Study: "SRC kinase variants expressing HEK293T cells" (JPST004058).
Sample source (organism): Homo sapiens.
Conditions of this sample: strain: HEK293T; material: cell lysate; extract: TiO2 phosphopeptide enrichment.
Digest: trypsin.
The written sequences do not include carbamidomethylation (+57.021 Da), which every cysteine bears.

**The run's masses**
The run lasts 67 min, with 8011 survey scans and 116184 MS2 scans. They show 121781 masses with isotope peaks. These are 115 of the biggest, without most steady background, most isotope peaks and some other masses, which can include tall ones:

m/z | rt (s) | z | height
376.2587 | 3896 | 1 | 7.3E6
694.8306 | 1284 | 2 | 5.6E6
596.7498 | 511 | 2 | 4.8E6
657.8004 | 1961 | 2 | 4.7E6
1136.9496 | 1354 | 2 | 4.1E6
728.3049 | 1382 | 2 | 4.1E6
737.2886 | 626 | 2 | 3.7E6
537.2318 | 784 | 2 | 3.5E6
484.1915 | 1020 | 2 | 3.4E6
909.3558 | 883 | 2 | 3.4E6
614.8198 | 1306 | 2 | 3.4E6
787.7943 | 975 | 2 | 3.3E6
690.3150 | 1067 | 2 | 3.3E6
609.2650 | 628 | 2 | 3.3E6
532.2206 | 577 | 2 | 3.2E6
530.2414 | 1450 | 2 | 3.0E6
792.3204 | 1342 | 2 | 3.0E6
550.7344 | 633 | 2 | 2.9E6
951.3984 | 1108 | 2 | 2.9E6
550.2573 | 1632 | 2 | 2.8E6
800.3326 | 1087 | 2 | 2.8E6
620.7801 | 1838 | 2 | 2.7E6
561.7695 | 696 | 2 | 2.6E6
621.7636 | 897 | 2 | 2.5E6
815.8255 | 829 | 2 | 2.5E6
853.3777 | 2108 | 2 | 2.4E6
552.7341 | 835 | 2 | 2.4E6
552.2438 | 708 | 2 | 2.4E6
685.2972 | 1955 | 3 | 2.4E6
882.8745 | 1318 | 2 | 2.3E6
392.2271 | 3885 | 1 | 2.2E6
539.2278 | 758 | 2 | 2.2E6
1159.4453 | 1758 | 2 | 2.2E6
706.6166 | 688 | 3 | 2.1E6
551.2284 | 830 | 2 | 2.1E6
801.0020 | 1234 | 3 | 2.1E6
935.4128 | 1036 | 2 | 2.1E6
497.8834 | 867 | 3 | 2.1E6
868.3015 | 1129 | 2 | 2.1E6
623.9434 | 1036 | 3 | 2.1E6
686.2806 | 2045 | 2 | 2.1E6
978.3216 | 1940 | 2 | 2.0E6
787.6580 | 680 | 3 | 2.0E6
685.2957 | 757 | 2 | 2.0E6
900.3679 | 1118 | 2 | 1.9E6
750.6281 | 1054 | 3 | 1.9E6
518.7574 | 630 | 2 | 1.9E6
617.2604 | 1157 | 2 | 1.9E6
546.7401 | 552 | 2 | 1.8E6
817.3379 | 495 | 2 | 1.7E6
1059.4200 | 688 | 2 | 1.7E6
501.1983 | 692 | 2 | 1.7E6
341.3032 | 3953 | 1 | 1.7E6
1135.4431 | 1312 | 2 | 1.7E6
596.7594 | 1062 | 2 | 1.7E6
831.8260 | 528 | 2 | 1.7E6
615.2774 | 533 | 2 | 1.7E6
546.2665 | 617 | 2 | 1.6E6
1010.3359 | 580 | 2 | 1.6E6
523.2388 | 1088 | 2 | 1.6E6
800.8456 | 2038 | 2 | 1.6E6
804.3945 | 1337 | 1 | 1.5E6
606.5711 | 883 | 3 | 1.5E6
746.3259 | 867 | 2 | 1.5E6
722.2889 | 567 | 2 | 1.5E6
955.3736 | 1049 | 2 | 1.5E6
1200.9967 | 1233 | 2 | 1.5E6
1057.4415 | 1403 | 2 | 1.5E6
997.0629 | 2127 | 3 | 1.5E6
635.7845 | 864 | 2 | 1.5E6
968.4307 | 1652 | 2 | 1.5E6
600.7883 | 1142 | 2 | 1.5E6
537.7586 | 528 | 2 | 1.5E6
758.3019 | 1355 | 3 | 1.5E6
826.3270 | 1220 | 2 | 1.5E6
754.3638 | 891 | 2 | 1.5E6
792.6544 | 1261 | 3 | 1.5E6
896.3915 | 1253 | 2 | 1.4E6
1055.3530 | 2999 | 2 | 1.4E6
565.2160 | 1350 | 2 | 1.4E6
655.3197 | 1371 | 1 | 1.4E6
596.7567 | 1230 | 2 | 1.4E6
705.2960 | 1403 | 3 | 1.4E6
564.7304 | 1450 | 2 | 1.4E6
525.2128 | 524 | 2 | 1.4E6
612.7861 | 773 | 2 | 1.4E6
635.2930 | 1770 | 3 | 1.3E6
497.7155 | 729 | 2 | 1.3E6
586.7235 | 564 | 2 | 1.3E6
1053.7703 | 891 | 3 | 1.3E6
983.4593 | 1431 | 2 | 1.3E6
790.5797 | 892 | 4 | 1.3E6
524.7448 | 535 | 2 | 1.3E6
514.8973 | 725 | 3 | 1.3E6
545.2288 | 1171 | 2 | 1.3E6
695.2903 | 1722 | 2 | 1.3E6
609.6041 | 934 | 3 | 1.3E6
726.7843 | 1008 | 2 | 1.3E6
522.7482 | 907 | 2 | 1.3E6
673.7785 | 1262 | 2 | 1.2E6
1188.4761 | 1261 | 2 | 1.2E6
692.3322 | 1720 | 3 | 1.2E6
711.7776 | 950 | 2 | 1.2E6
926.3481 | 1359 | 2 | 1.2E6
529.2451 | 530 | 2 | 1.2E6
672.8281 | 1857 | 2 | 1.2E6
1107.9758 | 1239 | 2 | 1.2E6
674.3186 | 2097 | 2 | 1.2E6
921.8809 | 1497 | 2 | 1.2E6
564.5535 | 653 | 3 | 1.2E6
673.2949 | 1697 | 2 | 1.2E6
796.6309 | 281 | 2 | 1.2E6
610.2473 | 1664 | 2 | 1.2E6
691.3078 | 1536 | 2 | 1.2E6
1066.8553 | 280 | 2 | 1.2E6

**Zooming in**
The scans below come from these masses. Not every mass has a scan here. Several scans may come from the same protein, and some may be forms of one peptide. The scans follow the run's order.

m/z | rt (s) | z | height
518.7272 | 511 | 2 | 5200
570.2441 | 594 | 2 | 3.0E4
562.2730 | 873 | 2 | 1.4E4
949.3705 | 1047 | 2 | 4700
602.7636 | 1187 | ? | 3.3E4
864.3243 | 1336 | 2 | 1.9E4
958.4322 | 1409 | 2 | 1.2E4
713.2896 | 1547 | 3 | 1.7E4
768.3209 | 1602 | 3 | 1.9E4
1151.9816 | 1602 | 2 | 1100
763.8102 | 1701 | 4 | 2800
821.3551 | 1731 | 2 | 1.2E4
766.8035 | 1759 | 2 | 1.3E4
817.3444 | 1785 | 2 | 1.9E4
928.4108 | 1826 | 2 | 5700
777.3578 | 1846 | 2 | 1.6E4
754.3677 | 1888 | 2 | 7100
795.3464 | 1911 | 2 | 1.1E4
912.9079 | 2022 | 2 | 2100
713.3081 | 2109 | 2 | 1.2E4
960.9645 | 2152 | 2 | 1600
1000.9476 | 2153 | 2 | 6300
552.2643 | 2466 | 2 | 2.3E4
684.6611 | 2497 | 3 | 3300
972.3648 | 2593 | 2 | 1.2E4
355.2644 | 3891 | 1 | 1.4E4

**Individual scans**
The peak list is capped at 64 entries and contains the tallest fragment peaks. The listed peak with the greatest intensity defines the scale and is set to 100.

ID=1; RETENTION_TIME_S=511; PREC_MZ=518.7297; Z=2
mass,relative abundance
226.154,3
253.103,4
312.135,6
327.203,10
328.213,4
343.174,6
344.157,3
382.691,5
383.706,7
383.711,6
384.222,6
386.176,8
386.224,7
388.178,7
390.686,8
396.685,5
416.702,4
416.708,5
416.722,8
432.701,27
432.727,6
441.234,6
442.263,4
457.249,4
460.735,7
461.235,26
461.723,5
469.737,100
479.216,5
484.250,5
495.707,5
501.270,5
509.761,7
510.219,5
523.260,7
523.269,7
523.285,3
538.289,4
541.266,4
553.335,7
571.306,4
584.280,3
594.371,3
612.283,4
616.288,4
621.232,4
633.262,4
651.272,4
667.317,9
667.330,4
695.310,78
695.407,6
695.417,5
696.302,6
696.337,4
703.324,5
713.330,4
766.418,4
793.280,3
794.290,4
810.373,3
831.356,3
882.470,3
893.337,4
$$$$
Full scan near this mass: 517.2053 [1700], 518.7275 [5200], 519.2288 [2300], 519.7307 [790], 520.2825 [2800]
Ranked matches:
- GDGRPET(ph)PK | 0.99
From: Nipped-B-like protein (NIPBL, Q6KC79)
Marked peaks:
  651.272 y5
  432.701 y7 2+
  386.176 b4
  612.283 b6
  793.280 b7
  226.154 y2-H2O
  327.203 y3-H3PO4
  633.262 y5-H2O
  766.418 y7-H3PO4
  383.711 y7-H3PO4 2+
  441.234 y8-H3PO4 2+
  695.310 b7-H3PO4
  396.685 b8-H3PO4 2+
  584.280 a6
  469.737 precursor-H3PO4 2+
  510.219 precursor-NH3 2+

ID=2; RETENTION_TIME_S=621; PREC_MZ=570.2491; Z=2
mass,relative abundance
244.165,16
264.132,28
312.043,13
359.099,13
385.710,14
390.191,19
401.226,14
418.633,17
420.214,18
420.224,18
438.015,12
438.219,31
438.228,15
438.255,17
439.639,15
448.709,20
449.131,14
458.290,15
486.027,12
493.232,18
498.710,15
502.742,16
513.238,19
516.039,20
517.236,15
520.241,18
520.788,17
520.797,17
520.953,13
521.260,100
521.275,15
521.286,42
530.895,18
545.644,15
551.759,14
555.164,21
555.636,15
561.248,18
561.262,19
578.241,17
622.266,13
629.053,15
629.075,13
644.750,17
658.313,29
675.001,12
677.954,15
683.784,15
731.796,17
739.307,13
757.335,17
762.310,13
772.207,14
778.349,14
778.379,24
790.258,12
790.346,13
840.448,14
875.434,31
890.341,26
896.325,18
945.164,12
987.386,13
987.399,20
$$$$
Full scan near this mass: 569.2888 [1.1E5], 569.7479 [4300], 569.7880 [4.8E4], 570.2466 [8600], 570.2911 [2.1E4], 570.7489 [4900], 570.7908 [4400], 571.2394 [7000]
Ranked matches: not identified

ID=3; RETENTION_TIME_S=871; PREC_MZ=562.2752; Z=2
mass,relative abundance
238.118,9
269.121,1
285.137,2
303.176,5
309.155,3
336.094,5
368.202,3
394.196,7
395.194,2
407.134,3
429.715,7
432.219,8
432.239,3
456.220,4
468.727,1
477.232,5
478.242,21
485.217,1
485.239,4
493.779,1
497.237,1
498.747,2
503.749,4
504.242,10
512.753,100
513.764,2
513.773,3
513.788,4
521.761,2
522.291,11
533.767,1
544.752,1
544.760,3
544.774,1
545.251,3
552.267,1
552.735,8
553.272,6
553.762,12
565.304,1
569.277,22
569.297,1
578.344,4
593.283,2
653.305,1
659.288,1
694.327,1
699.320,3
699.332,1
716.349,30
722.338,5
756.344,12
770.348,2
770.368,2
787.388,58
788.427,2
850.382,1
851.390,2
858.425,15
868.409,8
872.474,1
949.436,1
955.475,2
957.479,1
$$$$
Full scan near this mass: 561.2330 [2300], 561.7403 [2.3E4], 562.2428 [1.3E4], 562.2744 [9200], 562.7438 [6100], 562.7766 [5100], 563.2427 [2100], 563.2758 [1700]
Ranked matches:
- GPGRPLY(ph)QR | 0.90
From: Probable helicase with zinc finger domain (HELZ, P42694)
Marked peaks:
  303.176 y2
  659.288 y4
  756.344 y5
  485.239 y7 2+
  533.767 y8 2+
  368.202 b4
  578.344 b6
  949.436 b8
  553.272 precursor-H2O 2+
  553.762 precursor-NH3 2+

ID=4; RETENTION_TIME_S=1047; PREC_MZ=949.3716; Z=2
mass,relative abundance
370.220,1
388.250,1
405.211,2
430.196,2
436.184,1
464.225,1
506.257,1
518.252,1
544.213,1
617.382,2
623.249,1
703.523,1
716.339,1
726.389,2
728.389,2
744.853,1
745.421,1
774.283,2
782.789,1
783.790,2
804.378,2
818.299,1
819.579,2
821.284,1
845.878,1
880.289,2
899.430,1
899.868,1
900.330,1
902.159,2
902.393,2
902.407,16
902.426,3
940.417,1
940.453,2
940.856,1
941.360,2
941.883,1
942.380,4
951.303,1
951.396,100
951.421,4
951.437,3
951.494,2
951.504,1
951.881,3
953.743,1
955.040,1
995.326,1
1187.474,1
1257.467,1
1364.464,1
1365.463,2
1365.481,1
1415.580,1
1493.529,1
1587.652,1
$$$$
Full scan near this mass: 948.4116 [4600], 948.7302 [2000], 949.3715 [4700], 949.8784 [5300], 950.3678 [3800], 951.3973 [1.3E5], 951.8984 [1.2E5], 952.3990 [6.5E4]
Ranked matches:
- VYAAEPSNADDCY(ph)QSK | 0.65
- VYAAEPSNADDCYQS(ph)K | 0.25
From: Serine racemase (SRR, Q9GZT4)
Marked peaks (first sequence):
  880.289 y6
  995.326 y7
  1364.464 y11
  1493.529 y12
  782.789 y13 2+
  818.299 y14 2+
  405.211 b4
  774.283 y13-NH3 2+
  940.856 precursor-NH3 2+
  941.360 precursor-NH3 2+ isotope
  1365.463 y11 isotope

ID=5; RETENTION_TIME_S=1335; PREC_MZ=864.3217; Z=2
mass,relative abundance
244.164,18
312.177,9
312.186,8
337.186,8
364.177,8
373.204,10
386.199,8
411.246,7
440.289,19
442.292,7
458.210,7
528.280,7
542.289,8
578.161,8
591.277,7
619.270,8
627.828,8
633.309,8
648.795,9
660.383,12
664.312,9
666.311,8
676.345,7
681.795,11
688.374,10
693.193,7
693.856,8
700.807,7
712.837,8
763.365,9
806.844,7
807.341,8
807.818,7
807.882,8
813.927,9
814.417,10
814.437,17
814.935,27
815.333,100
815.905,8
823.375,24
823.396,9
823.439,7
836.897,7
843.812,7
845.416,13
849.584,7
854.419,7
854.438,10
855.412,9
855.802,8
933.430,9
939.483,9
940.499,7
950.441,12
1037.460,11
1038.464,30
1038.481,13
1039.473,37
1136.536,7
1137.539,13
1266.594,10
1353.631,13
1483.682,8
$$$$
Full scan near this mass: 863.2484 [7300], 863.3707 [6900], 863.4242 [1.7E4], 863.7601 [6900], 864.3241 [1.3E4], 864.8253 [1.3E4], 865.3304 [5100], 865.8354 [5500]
Ranked matches:
- HGS(ph)SEDY(ph)LHMVHR | 0.45
- HGSS(ph)EDY(ph)LHMVHR | 0.40
From: Nipped-B-like protein (NIPBL, Q6KC79)
Marked peaks (first sequence):
  312.177 y2
  411.246 y3
  542.289 y4
  578.161 b5
  693.193 b6
  815.333 precursor-H3PO4 2+
  855.802 precursor-NH3 2+

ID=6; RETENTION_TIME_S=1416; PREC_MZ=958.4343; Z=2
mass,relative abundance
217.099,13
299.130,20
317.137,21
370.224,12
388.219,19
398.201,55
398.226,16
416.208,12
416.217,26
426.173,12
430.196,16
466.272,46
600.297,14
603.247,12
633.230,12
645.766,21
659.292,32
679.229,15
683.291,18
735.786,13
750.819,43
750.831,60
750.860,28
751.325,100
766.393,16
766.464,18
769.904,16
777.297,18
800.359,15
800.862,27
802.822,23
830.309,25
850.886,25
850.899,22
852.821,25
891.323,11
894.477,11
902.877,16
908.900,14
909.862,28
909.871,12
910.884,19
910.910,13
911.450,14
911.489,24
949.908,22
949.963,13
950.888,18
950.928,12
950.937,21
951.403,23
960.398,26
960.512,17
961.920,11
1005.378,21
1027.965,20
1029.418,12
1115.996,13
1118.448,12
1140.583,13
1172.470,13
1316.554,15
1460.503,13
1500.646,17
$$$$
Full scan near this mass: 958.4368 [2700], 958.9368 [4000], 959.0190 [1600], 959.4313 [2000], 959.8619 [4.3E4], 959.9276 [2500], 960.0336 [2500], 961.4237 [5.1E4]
Ranked matches:
- SQTVPSPTINNSGQY(ph)SR | 0.99
From: Chromodomain-helicase-DNA-binding protein 7 (CHD7, Q9P2D1)
Marked peaks:
  633.230 y4
  777.297 y6
  891.323 y7
  1005.378 y8
  1118.448 y9
  1316.554 y11
  1500.646 y13
  750.831 y13 2+
  800.359 y14 2+
  850.886 y15 2+
  416.217 b4
  600.297 b6
  911.489 b9
  299.130 b3-H2O
  398.201 b4-H2O
  388.219 a4
  949.908 precursor-NH3 2+
  800.862 y14 2+ isotope

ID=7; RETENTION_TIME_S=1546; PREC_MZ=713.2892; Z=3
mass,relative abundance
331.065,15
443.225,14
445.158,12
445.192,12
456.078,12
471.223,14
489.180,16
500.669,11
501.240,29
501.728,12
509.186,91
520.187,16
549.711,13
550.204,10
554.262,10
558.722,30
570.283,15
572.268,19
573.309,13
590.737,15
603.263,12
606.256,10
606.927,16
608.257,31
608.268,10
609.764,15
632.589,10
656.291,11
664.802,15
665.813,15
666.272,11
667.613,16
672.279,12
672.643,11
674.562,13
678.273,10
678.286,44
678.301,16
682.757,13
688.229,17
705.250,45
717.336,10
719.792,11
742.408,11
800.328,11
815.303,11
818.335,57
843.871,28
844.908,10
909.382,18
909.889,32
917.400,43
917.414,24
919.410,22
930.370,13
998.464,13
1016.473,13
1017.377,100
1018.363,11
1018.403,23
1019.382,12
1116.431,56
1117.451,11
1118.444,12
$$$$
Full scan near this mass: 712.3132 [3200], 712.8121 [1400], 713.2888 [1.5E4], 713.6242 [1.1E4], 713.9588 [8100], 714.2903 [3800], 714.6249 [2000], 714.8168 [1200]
Ranked matches: no peptide assigned

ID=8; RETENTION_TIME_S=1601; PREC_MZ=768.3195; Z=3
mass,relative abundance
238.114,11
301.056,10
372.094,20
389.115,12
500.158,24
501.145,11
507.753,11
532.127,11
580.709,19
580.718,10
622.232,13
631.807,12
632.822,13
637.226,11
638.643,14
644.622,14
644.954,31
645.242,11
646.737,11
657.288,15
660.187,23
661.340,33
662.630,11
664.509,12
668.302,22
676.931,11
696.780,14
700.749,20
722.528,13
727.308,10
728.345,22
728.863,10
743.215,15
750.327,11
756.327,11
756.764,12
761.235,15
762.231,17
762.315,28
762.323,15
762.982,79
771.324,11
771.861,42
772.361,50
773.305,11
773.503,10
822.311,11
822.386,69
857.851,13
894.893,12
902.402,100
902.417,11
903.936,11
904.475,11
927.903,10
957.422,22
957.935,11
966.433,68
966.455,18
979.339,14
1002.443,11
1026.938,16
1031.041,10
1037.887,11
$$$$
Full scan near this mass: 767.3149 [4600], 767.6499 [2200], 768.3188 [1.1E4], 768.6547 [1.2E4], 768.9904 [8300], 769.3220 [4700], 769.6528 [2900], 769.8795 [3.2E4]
Ranked matches:
- Y(ph)GAQCTSAHSQEELAEWQK | 0.90
From: Probable helicase with zinc finger domain (HELZ, P42694)
Marked peaks:
  661.340 y5
  728.345 y12 2+
  771.861 y13 2+
  822.386 y14 2+
  902.402 y15 2+
  966.433 y16 2+
  644.622 y16 3+
  668.302 y17 3+
  301.056 b2
  372.094 b3
  500.158 b4
  660.187 b5
  761.235 b6
  700.749 b12 2+
  507.753 y8-H2O 2+
  957.422 y16-H2O 2+
  957.935 y16-NH3 2+
  743.215 b6-H2O
  756.764 b13-NH3 2+
  762.315 precursor-H2O 3+
  772.361 y13 2+ isotope

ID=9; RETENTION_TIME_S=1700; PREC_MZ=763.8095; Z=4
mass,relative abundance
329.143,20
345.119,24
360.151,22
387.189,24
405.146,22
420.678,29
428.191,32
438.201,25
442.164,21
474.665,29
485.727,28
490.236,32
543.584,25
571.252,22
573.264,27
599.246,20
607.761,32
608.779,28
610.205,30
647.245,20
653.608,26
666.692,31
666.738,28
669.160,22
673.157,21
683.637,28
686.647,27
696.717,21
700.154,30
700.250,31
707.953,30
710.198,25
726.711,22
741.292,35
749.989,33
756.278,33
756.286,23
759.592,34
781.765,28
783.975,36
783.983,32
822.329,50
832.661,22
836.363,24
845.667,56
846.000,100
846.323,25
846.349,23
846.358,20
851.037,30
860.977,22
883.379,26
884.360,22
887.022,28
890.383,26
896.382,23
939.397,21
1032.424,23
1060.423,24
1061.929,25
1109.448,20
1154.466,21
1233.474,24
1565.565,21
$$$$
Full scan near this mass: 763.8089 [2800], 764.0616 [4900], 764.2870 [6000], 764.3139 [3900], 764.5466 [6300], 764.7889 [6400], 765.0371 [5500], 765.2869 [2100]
Ranked matches:
- GTDMLADGGDGGEFDREDEDPEY(ph)KPTR | 0.60
From: Chromodomain-helicase-DNA-binding protein 7 (CHD7, Q9P2D1), if the peptide is right
Marked peaks:
  485.727 y7 2+
  607.761 y9 2+
  1060.423 y17 2+
  845.667 y22 3+
  883.379 y23 3+
  405.146 b4
  428.191 y6-H2O 2+
  599.246 y9-NH3 2+
  1109.448 y18-NH3 2+
  571.252 b6-H2O
  846.000 y22 3+ isotope

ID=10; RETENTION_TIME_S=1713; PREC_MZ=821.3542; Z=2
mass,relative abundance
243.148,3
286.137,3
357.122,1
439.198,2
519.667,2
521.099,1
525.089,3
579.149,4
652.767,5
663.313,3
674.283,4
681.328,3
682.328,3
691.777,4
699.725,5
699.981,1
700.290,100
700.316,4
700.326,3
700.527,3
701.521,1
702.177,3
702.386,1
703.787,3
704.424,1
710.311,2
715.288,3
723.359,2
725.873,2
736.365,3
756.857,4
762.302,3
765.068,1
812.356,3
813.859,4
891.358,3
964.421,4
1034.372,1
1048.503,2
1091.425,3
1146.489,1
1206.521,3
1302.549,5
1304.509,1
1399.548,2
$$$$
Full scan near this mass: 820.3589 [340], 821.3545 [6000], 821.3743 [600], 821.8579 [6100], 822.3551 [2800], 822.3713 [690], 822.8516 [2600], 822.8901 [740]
Ranked matches:
- ELPPDQAEY(ph)CIAR | 0.90
From: Alpha-actinin-4 (ACTN4, O43707) (or a close relative)
Marked peaks:
  762.302 y5
  891.358 y6
  1399.548 y11
  700.290 y11 2+
  691.777 y11-NH3 2+
  812.356 precursor-H2O 2+

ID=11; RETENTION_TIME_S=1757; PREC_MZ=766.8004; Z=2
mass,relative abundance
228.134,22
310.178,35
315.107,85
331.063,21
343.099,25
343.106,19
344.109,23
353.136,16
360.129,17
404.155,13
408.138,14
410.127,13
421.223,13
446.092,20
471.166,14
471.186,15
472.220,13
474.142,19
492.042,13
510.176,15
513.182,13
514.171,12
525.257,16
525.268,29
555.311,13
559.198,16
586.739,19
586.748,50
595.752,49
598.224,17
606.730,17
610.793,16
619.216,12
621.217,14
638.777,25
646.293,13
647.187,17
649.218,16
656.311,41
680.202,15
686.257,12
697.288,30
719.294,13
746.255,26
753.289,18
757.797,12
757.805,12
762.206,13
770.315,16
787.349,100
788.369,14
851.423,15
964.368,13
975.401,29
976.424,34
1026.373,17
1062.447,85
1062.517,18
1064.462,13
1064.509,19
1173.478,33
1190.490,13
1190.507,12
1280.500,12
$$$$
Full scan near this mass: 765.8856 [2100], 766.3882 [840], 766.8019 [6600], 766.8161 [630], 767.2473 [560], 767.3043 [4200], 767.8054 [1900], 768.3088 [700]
Ranked matches:
- Y(ph)VQSGMMMSQYK | 0.99
From: Nipped-B-like protein (NIPBL, Q6KC79)
Marked peaks:
  310.178 y2
  525.268 y4
  656.311 y5
  787.349 y6
  975.401 y8
  1062.447 y9
  1190.507 y10
  595.752 y10 2+
  343.106 b2
  471.166 b3
  746.255 b6
  770.315 y6-NH3
  1173.478 y10-NH3
  586.748 y10-H2O 2+
  315.107 a2
  757.797 precursor-H2O 2+
  228.134 VQ internal

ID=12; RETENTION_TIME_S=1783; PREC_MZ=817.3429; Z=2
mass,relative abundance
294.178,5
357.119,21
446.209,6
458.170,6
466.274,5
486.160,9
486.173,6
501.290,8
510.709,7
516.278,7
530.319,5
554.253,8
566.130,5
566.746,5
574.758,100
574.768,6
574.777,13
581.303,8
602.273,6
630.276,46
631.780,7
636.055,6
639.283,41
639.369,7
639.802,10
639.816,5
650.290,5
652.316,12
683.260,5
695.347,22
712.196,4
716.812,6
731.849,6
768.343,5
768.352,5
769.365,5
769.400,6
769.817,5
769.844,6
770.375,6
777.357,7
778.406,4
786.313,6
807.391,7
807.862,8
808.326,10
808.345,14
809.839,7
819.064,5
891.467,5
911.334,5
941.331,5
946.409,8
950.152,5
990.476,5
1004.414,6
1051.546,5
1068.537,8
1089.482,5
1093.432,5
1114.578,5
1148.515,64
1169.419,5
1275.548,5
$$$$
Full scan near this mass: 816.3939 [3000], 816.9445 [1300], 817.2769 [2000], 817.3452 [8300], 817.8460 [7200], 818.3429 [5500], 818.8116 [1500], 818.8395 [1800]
Ranked matches:
- Y(ph)LEPLY(ph)NDYRK | 0.99
From: Pre-mRNA-splicing factor 38A (PRPF38A, Q8NAV1)
Marked peaks:
  466.274 y3
  581.303 y4
  695.347 y5
  1148.515 y8
  574.758 y8 2+
  639.283 y9 2+
  357.119 b2
  486.160 b3
  630.276 y9-H2O 2+
  458.170 a3
  768.352 precursor-H3PO4 2+
  808.326 precursor-H2O 2+

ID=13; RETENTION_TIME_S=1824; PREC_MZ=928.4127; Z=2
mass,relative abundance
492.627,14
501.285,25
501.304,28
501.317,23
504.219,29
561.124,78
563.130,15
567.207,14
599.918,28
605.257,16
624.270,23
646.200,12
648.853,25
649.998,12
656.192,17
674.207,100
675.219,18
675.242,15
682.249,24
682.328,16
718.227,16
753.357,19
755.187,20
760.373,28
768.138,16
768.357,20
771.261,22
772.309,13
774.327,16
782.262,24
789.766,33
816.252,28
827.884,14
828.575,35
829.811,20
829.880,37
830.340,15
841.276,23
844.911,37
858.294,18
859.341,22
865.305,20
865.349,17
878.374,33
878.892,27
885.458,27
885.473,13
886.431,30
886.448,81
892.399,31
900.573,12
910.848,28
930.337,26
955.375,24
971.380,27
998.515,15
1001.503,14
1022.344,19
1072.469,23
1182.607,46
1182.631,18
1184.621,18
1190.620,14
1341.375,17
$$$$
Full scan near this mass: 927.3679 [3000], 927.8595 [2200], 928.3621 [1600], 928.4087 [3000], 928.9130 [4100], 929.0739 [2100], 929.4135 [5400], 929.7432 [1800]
Ranked matches:
- SDDY(ph)LPSIEQQPQQK | 0.90
From: Chromodomain-helicase-DNA-binding protein 7 (CHD7, Q9P2D1)
Marked peaks:
  998.515 y8
  1182.607 y10
  561.124 b4
  674.207 b5
  771.261 b6
  858.294 b7
  971.380 b8
  656.192 b5-H2O

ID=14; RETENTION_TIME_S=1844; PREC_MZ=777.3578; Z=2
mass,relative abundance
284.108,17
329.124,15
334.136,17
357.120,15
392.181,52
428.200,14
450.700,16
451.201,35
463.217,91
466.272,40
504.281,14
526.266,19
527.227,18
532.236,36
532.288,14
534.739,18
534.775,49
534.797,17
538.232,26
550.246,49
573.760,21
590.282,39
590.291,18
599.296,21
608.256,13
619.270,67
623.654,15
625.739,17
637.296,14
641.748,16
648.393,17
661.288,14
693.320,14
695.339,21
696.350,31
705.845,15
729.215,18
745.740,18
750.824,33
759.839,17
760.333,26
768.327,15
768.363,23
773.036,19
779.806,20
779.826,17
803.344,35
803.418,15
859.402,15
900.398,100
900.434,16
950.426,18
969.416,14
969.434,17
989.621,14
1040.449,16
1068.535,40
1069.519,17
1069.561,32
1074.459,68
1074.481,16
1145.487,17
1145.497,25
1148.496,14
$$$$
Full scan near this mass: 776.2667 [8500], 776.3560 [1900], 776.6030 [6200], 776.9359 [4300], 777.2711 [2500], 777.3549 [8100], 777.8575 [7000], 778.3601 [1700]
Against scan 12, the neutral mass is about 79.97 Da lighter. Recurring here: that scan's b2, y3 and y5. Moved by the same mass, divided by the ion's charge: scan 12's y8 to 1068.535, y8 2+ to 534.775, y9 2+ to 599.296.
Ranked matches:
- Y(ph)LEPLYNDYRK | 0.90
From: Pre-mRNA-splicing factor 38A (PRPF38A, Q8NAV1)
Marked peaks:
  466.272 y3
  695.339 y5
  1068.535 y8
  534.775 y8 2+
  599.296 y9 2+
  357.120 b2
  526.266 y8-NH3 2+
  590.291 y9-H2O 2+
  329.124 a2

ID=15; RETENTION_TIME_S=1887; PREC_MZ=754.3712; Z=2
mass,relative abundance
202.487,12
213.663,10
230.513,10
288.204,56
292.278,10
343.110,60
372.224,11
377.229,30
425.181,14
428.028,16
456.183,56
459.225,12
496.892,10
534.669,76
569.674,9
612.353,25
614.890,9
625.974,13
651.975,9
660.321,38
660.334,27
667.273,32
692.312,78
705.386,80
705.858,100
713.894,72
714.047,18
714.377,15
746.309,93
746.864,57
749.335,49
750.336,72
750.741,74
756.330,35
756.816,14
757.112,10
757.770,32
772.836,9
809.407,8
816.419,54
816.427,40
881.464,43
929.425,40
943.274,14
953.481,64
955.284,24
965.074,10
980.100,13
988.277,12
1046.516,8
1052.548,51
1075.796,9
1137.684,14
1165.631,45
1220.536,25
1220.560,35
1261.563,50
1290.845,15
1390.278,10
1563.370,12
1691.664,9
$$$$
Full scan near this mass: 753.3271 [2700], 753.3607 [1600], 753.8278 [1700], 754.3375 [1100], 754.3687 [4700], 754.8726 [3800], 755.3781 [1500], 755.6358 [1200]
Ranked matches:
- VY(ph)IVHGVQEDLR | 0.99
From: Exosome complex component RRP42 (EXOSC7, Q15024)
Marked peaks:
  288.204 y2
  660.334 y5
  816.419 y7
  953.481 y8
  1052.548 y9
  1165.631 y10
  343.110 b2
  456.183 b3
  692.312 b5
  749.335 b6
  1220.536 b10
  705.386 precursor-H3PO4 2+

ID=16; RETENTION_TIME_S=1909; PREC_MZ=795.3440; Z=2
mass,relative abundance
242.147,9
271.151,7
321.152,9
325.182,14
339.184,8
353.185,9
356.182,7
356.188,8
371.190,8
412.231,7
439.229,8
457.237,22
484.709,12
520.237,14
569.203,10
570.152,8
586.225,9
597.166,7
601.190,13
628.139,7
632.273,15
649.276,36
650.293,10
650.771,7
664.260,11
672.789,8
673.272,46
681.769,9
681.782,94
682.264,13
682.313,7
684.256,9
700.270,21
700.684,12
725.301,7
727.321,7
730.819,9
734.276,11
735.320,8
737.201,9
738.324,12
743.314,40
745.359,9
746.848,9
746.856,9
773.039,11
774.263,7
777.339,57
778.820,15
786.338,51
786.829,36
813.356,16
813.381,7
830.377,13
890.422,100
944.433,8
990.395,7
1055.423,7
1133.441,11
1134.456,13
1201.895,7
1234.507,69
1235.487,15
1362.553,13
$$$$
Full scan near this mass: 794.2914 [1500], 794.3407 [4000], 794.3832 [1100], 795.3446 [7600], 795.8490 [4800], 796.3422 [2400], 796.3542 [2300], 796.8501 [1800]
Ranked matches:
- NLQTY(ph)LQEEDTR | 0.99
From: Nipped-B-like protein (NIPBL, Q6KC79)
Marked peaks:
  520.237 y4
  649.276 y5
  777.339 y6
  890.422 y7
  1133.441 y8
  1234.507 y9
  1362.553 y10
  681.782 y10 2+
  738.324 y11 2+
  356.188 b3
  457.237 b4
  700.270 b5
  813.356 b6
  673.272 y10-NH3 2+
  439.229 b4-H2O
  682.264 b5-H2O
  786.338 precursor-H2O 2+
  786.829 precursor-NH3 2+
  353.185 LQE-H2O internal
  371.190 LQE internal
  586.225 LQTY(ph) internal

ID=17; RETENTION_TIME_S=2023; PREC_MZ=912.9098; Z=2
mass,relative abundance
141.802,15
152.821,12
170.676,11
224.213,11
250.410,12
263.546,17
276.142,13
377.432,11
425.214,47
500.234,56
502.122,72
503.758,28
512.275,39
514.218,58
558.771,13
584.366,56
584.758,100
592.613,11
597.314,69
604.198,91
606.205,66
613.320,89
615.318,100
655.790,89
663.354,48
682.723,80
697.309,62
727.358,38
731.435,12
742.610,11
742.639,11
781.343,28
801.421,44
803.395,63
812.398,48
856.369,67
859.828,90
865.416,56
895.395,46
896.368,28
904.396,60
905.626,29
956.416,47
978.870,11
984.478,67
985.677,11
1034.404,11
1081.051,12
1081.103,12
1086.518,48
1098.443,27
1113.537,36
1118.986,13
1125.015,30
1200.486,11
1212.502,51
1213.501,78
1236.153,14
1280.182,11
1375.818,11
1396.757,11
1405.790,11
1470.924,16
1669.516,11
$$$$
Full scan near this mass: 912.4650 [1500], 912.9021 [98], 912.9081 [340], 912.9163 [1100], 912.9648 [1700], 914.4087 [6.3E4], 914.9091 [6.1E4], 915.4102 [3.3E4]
Ranked matches:
- LQEELNTTDLY(ph)SYR | 0.95
From: tRNA (32-2'-O)-methyltransferase regulator THADA (THADA, Q6YHU6)
Marked peaks:
  425.214 y3
  781.343 y5
  896.368 y6
  1098.443 y8
  1212.502 y9
  856.369 y13 2+
  500.234 b4
  613.320 b5
  727.358 b6
  904.396 precursor-NH3 2+

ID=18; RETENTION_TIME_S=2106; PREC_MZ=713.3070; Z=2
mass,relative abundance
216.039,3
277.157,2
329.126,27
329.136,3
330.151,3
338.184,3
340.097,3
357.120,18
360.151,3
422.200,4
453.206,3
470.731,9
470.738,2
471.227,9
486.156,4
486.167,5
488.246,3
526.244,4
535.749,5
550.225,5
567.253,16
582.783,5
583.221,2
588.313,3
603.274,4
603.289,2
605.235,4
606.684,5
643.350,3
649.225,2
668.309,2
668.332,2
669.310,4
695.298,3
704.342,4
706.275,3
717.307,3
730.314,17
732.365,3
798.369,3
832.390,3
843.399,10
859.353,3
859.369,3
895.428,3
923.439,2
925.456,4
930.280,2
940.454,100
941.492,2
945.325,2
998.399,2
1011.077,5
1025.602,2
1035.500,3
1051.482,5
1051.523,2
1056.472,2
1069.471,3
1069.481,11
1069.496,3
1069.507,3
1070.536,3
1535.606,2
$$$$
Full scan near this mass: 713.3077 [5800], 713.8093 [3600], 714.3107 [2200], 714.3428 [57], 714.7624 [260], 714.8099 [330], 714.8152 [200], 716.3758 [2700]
Compared with scan 14, this peptide measures about 128.10 Da lighter. Shared peaks include scan 14's b2. Moved by the same mass, divided by the ion's charge: scan 14's y8 to 940.454 (y7 here), y8 2+ to 470.731 (y7 2+ here).
Ranked matches:
- Y(ph)LEPLYNDYR | 0.99
From: Pre-mRNA-splicing factor 38A (PRPF38A, Q8NAV1)
Marked peaks:
  338.184 y2
  453.206 y3
  567.253 y4
  730.314 y5
  843.399 y6
  422.200 y6 2+
  940.454 y7
  470.731 y7 2+
  1069.496 y8
  357.120 b2
  486.167 b3
  583.221 b4
  859.369 b6
  550.225 y4-NH3
  923.439 y7-NH3
  1051.482 y8-H2O
  526.244 y8-H2O 2+
  582.783 y9-H2O 2+
  216.039 a1
  329.126 a2
  277.157 LY internal
  603.274 PLYND internal

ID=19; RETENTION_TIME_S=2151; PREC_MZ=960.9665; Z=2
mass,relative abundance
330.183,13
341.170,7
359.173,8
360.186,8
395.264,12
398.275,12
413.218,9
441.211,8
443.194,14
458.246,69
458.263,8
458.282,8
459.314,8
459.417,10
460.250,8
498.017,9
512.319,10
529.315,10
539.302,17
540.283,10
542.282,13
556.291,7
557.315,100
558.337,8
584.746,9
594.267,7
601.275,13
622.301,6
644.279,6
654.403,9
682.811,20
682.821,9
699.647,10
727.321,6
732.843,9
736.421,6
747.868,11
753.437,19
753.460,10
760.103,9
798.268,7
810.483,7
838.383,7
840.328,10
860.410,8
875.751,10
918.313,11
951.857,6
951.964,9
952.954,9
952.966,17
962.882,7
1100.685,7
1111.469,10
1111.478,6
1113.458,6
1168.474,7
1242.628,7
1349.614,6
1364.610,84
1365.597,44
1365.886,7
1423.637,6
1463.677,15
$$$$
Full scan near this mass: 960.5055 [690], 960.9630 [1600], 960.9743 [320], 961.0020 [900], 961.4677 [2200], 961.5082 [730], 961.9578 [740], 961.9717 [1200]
Ranked matches:
- QVMVVPVGPTCDEYAQK | 0.90
From: Threonine--tRNA ligase 1, cytoplasmic (TARS1, P26639)
Marked peaks:
  1111.469 y9
  1168.474 y10
  584.746 y10 2+
  1364.610 y12
  682.811 y12 2+
  1463.677 y13
  359.173 b3
  458.246 b4
  557.315 b5
  753.437 b7
  838.383 y15-H2O 2+
  341.170 b3-H2O
  441.211 b4-NH3
  539.302 b5-H2O
  540.283 b5-NH3
  529.315 a5
  951.964 precursor-H2O 2+
  330.183 VMV internal
  395.264 VVPV internal

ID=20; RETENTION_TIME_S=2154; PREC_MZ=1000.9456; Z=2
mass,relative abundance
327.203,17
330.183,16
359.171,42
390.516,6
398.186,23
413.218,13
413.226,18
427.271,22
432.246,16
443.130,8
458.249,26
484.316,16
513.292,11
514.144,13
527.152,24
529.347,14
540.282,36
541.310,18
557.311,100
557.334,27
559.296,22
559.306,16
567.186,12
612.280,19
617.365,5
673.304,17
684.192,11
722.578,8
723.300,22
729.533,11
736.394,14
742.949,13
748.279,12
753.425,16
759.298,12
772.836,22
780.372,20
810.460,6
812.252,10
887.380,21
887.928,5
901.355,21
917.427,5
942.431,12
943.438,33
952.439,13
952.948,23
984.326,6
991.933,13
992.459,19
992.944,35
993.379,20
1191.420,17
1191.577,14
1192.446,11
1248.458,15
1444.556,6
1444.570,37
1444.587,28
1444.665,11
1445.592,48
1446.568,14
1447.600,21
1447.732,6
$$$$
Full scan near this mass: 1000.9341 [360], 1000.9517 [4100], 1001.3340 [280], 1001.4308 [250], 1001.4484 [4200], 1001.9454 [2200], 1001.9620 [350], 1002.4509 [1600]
Against scan 19, the neutral mass is about 79.96 Da heavier. The peaks in common include scan 19's b3, b4, b5 and b7. Moved by the same mass: that scan's y9 to 1191.420, y10 to 1248.458, y12 to 1444.587.
Ranked matches:
- QVMVVPVGPTCDEY(ph)AQK | 0.75
- QVMVVPVGPT(ph)CDEYAQK | 0.10
From: Threonine--tRNA ligase 1, cytoplasmic (TARS1, P26639)
Marked peaks (first sequence):
  1191.420 y9
  1248.458 y10
  1444.587 y12
  887.380 y15 2+
  359.171 b3
  458.249 b4
  557.311 b5
  753.425 b7
  810.460 b8
  540.282 b5-NH3
  736.394 b7-NH3
  991.933 precursor-H2O 2+
  330.183 VMV internal
  443.130 Y(ph)AQ internal
  612.280 PVGPTC internal
  1445.592 y12 isotope

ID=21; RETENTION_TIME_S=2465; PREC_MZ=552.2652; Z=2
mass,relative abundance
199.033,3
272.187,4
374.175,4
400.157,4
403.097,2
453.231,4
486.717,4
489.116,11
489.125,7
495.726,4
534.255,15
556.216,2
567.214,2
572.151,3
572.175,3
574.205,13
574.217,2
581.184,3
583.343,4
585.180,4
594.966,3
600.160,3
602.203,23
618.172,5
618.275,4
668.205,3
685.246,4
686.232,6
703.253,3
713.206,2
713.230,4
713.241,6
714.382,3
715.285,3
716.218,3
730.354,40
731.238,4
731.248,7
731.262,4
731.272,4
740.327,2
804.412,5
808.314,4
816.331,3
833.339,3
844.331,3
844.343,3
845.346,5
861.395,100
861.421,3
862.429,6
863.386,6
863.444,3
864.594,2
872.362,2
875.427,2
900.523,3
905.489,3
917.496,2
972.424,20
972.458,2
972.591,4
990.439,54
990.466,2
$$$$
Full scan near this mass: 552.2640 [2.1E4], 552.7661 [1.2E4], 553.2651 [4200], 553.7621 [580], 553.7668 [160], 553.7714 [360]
Ranked matches:
- LEMY(ph)NILK | 0.99
From: Threonine--tRNA ligase 1, cytoplasmic (TARS1, P26639)
Marked peaks:
  730.354 y5
  861.395 y6
  990.439 y7
  495.726 y7 2+
  374.175 b3
  731.248 b5
  844.331 b6
  972.424 y7-H2O
  486.717 y7-H2O 2+
  713.241 b5-H2O
  703.253 a5
  602.203 MY(ph)NI internal

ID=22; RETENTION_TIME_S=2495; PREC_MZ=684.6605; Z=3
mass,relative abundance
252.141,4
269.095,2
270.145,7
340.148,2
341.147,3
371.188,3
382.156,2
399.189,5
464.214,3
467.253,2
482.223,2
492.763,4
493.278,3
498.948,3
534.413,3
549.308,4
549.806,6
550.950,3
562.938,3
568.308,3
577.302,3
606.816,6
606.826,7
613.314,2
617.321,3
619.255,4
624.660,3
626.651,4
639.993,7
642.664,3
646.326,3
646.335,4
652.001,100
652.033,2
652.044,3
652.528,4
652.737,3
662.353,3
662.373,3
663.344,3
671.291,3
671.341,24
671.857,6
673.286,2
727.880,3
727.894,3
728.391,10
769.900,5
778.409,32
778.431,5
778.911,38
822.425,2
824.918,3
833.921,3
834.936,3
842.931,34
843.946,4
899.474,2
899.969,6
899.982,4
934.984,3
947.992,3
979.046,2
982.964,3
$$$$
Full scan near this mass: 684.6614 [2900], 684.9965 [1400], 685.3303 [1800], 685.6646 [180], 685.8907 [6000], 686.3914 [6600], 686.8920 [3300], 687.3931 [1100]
Ranked matches:
- SS(ph)LETLEDIEENAPLRR | 0.65
- S(ph)SLETLEDIEENAPLRR | 0.35
From: CDK5 and ABL1 enzyme substrate 1 (CABLES1, Q8TDN4)
Marked peaks (first sequence):
  492.763 y8 2+
  549.308 y9 2+
  606.816 y10 2+
  671.341 y11 2+
  727.880 y12 2+
  778.409 y13 2+
  842.931 y14 2+
  899.474 y15 2+
  982.964 y16 2+
  769.900 y13-NH3 2+
  833.921 y14-H2O 2+
  270.145 b3-H3PO4
  399.189 b4-H3PO4
  613.314 b6-H3PO4
  652.001 precursor-H3PO4 3+
  778.911 y13 2+ isotope
  899.982 y15 2+ isotope

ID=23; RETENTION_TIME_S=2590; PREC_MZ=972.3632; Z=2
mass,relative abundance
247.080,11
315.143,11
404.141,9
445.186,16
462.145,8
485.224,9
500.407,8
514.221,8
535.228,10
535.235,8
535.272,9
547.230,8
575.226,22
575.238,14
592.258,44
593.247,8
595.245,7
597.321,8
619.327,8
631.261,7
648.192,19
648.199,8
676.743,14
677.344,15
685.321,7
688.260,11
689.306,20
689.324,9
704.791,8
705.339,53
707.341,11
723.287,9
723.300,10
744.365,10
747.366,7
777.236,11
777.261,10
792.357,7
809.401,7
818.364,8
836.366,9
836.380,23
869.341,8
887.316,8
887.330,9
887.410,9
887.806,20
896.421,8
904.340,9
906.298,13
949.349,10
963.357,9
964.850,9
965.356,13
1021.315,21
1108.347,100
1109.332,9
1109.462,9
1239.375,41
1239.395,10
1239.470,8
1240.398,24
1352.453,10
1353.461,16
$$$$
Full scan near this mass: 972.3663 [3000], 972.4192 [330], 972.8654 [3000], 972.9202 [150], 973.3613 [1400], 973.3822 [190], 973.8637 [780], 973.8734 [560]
Ranked matches:
- GLCNFLMSDEEY(ph)DDR | 0.99
From: General transcription factor 3C polypeptide 4 (GTF3C4, Q9UKN8)
Marked peaks:
  648.199 y4
  777.236 y5
  906.298 y6
  1021.315 y7
  1108.347 y8
  1239.395 y9
  1352.453 y10
  676.743 y10 2+
  887.316 y13 2+
  445.186 b4
  592.258 b5
  705.339 b6
  836.380 b7
  575.226 b5-NH3
  818.364 b7-H2O
  677.344 a6
  963.357 precursor-H2O 2+
  535.235 LCNF internal
  1353.461 y10 isotope

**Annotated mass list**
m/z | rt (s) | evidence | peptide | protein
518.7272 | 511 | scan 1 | GDGRPET(ph)PK | NIPBL
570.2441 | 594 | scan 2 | unknown | -
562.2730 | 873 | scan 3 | GPGRPLY(ph)QR | HELZ
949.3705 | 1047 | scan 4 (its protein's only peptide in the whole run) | VYAAEPSNADDCY(ph)QSK (site uncertain) | SRR (rests on one peptide)
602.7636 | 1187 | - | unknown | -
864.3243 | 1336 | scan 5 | HGS(ph)SEDY(ph)LHMVHR (site uncertain) | NIPBL
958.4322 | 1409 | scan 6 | SQTVPSPTINNSGQY(ph)SR | CHD7
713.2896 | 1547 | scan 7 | unknown | -
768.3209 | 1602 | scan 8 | Y(ph)GAQCTSAHSQEELAEWQK | HELZ
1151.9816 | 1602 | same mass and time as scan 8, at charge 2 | Y(ph)GAQCTSAHSQEELAEWQK | HELZ
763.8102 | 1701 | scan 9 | GTDMLADGGDGGEFDREDEDPEY(ph)KPTR (uncertain) | CHD7, if the peptide is right
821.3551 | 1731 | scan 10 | ELPPDQAEY(ph)CIAR | ACTN4 (or a close relative)
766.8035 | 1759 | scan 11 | Y(ph)VQSGMMMSQYK | NIPBL
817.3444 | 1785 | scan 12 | Y(ph)LEPLY(ph)NDYRK | PRPF38A
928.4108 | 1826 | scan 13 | SDDY(ph)LPSIEQQPQQK | CHD7
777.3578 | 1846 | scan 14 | Y(ph)LEPLYNDYRK | PRPF38A
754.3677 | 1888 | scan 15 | VY(ph)IVHGVQEDLR | EXOSC7
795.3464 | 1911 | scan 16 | NLQTY(ph)LQEEDTR | NIPBL
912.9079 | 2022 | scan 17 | LQEELNTTDLY(ph)SYR | THADA
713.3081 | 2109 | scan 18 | Y(ph)LEPLYNDYR | PRPF38A
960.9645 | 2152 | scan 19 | QVMVVPVGPTCDEYAQK | TARS1
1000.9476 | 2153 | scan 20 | QVMVVPVGPTCDEY(ph)AQK (site uncertain) | TARS1
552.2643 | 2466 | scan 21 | LEMY(ph)NILK | TARS1
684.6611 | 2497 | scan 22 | SS(ph)LETLEDIEENAPLRR (site uncertain) | CABLES1
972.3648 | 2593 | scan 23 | GLCNFLMSDEEY(ph)DDR | GTF3C4
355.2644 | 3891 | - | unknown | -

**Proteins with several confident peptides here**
- Scans 1, 5, 11 and 16: 4 peptides of Nipped-B-like protein (NIPBL, Q6KC79). These scans cover residues 116-127, 241-253, 729-737 and 2236-2247 of its 2804 residues.
- Scans 3 and 8: 2 peptides of Probable helicase with zinc finger domain (HELZ, P42694). These scans cover residues 195-213 and 1752-1760 of its 1942 residues.
- Scans 6 and 13: 2 peptides of Chromodomain-helicase-DNA-binding protein 7 (CHD7, Q9P2D1). These scans cover residues 296-312 and 583-597 of its 2997 residues. Scan 9 may belong here too.
- Scans 12, 14 and 18: 2 peptides of Pre-mRNA-splicing factor 38A (PRPF38A, Q8NAV1). These scans cover residues 119-129 of its 312 residues.
- Scans 19, 20 and 21: 2 peptides of Threonine--tRNA ligase 1, cytoplasmic (TARS1, P26639). These scans cover residues 58-65 and 620-636 of its 723 residues.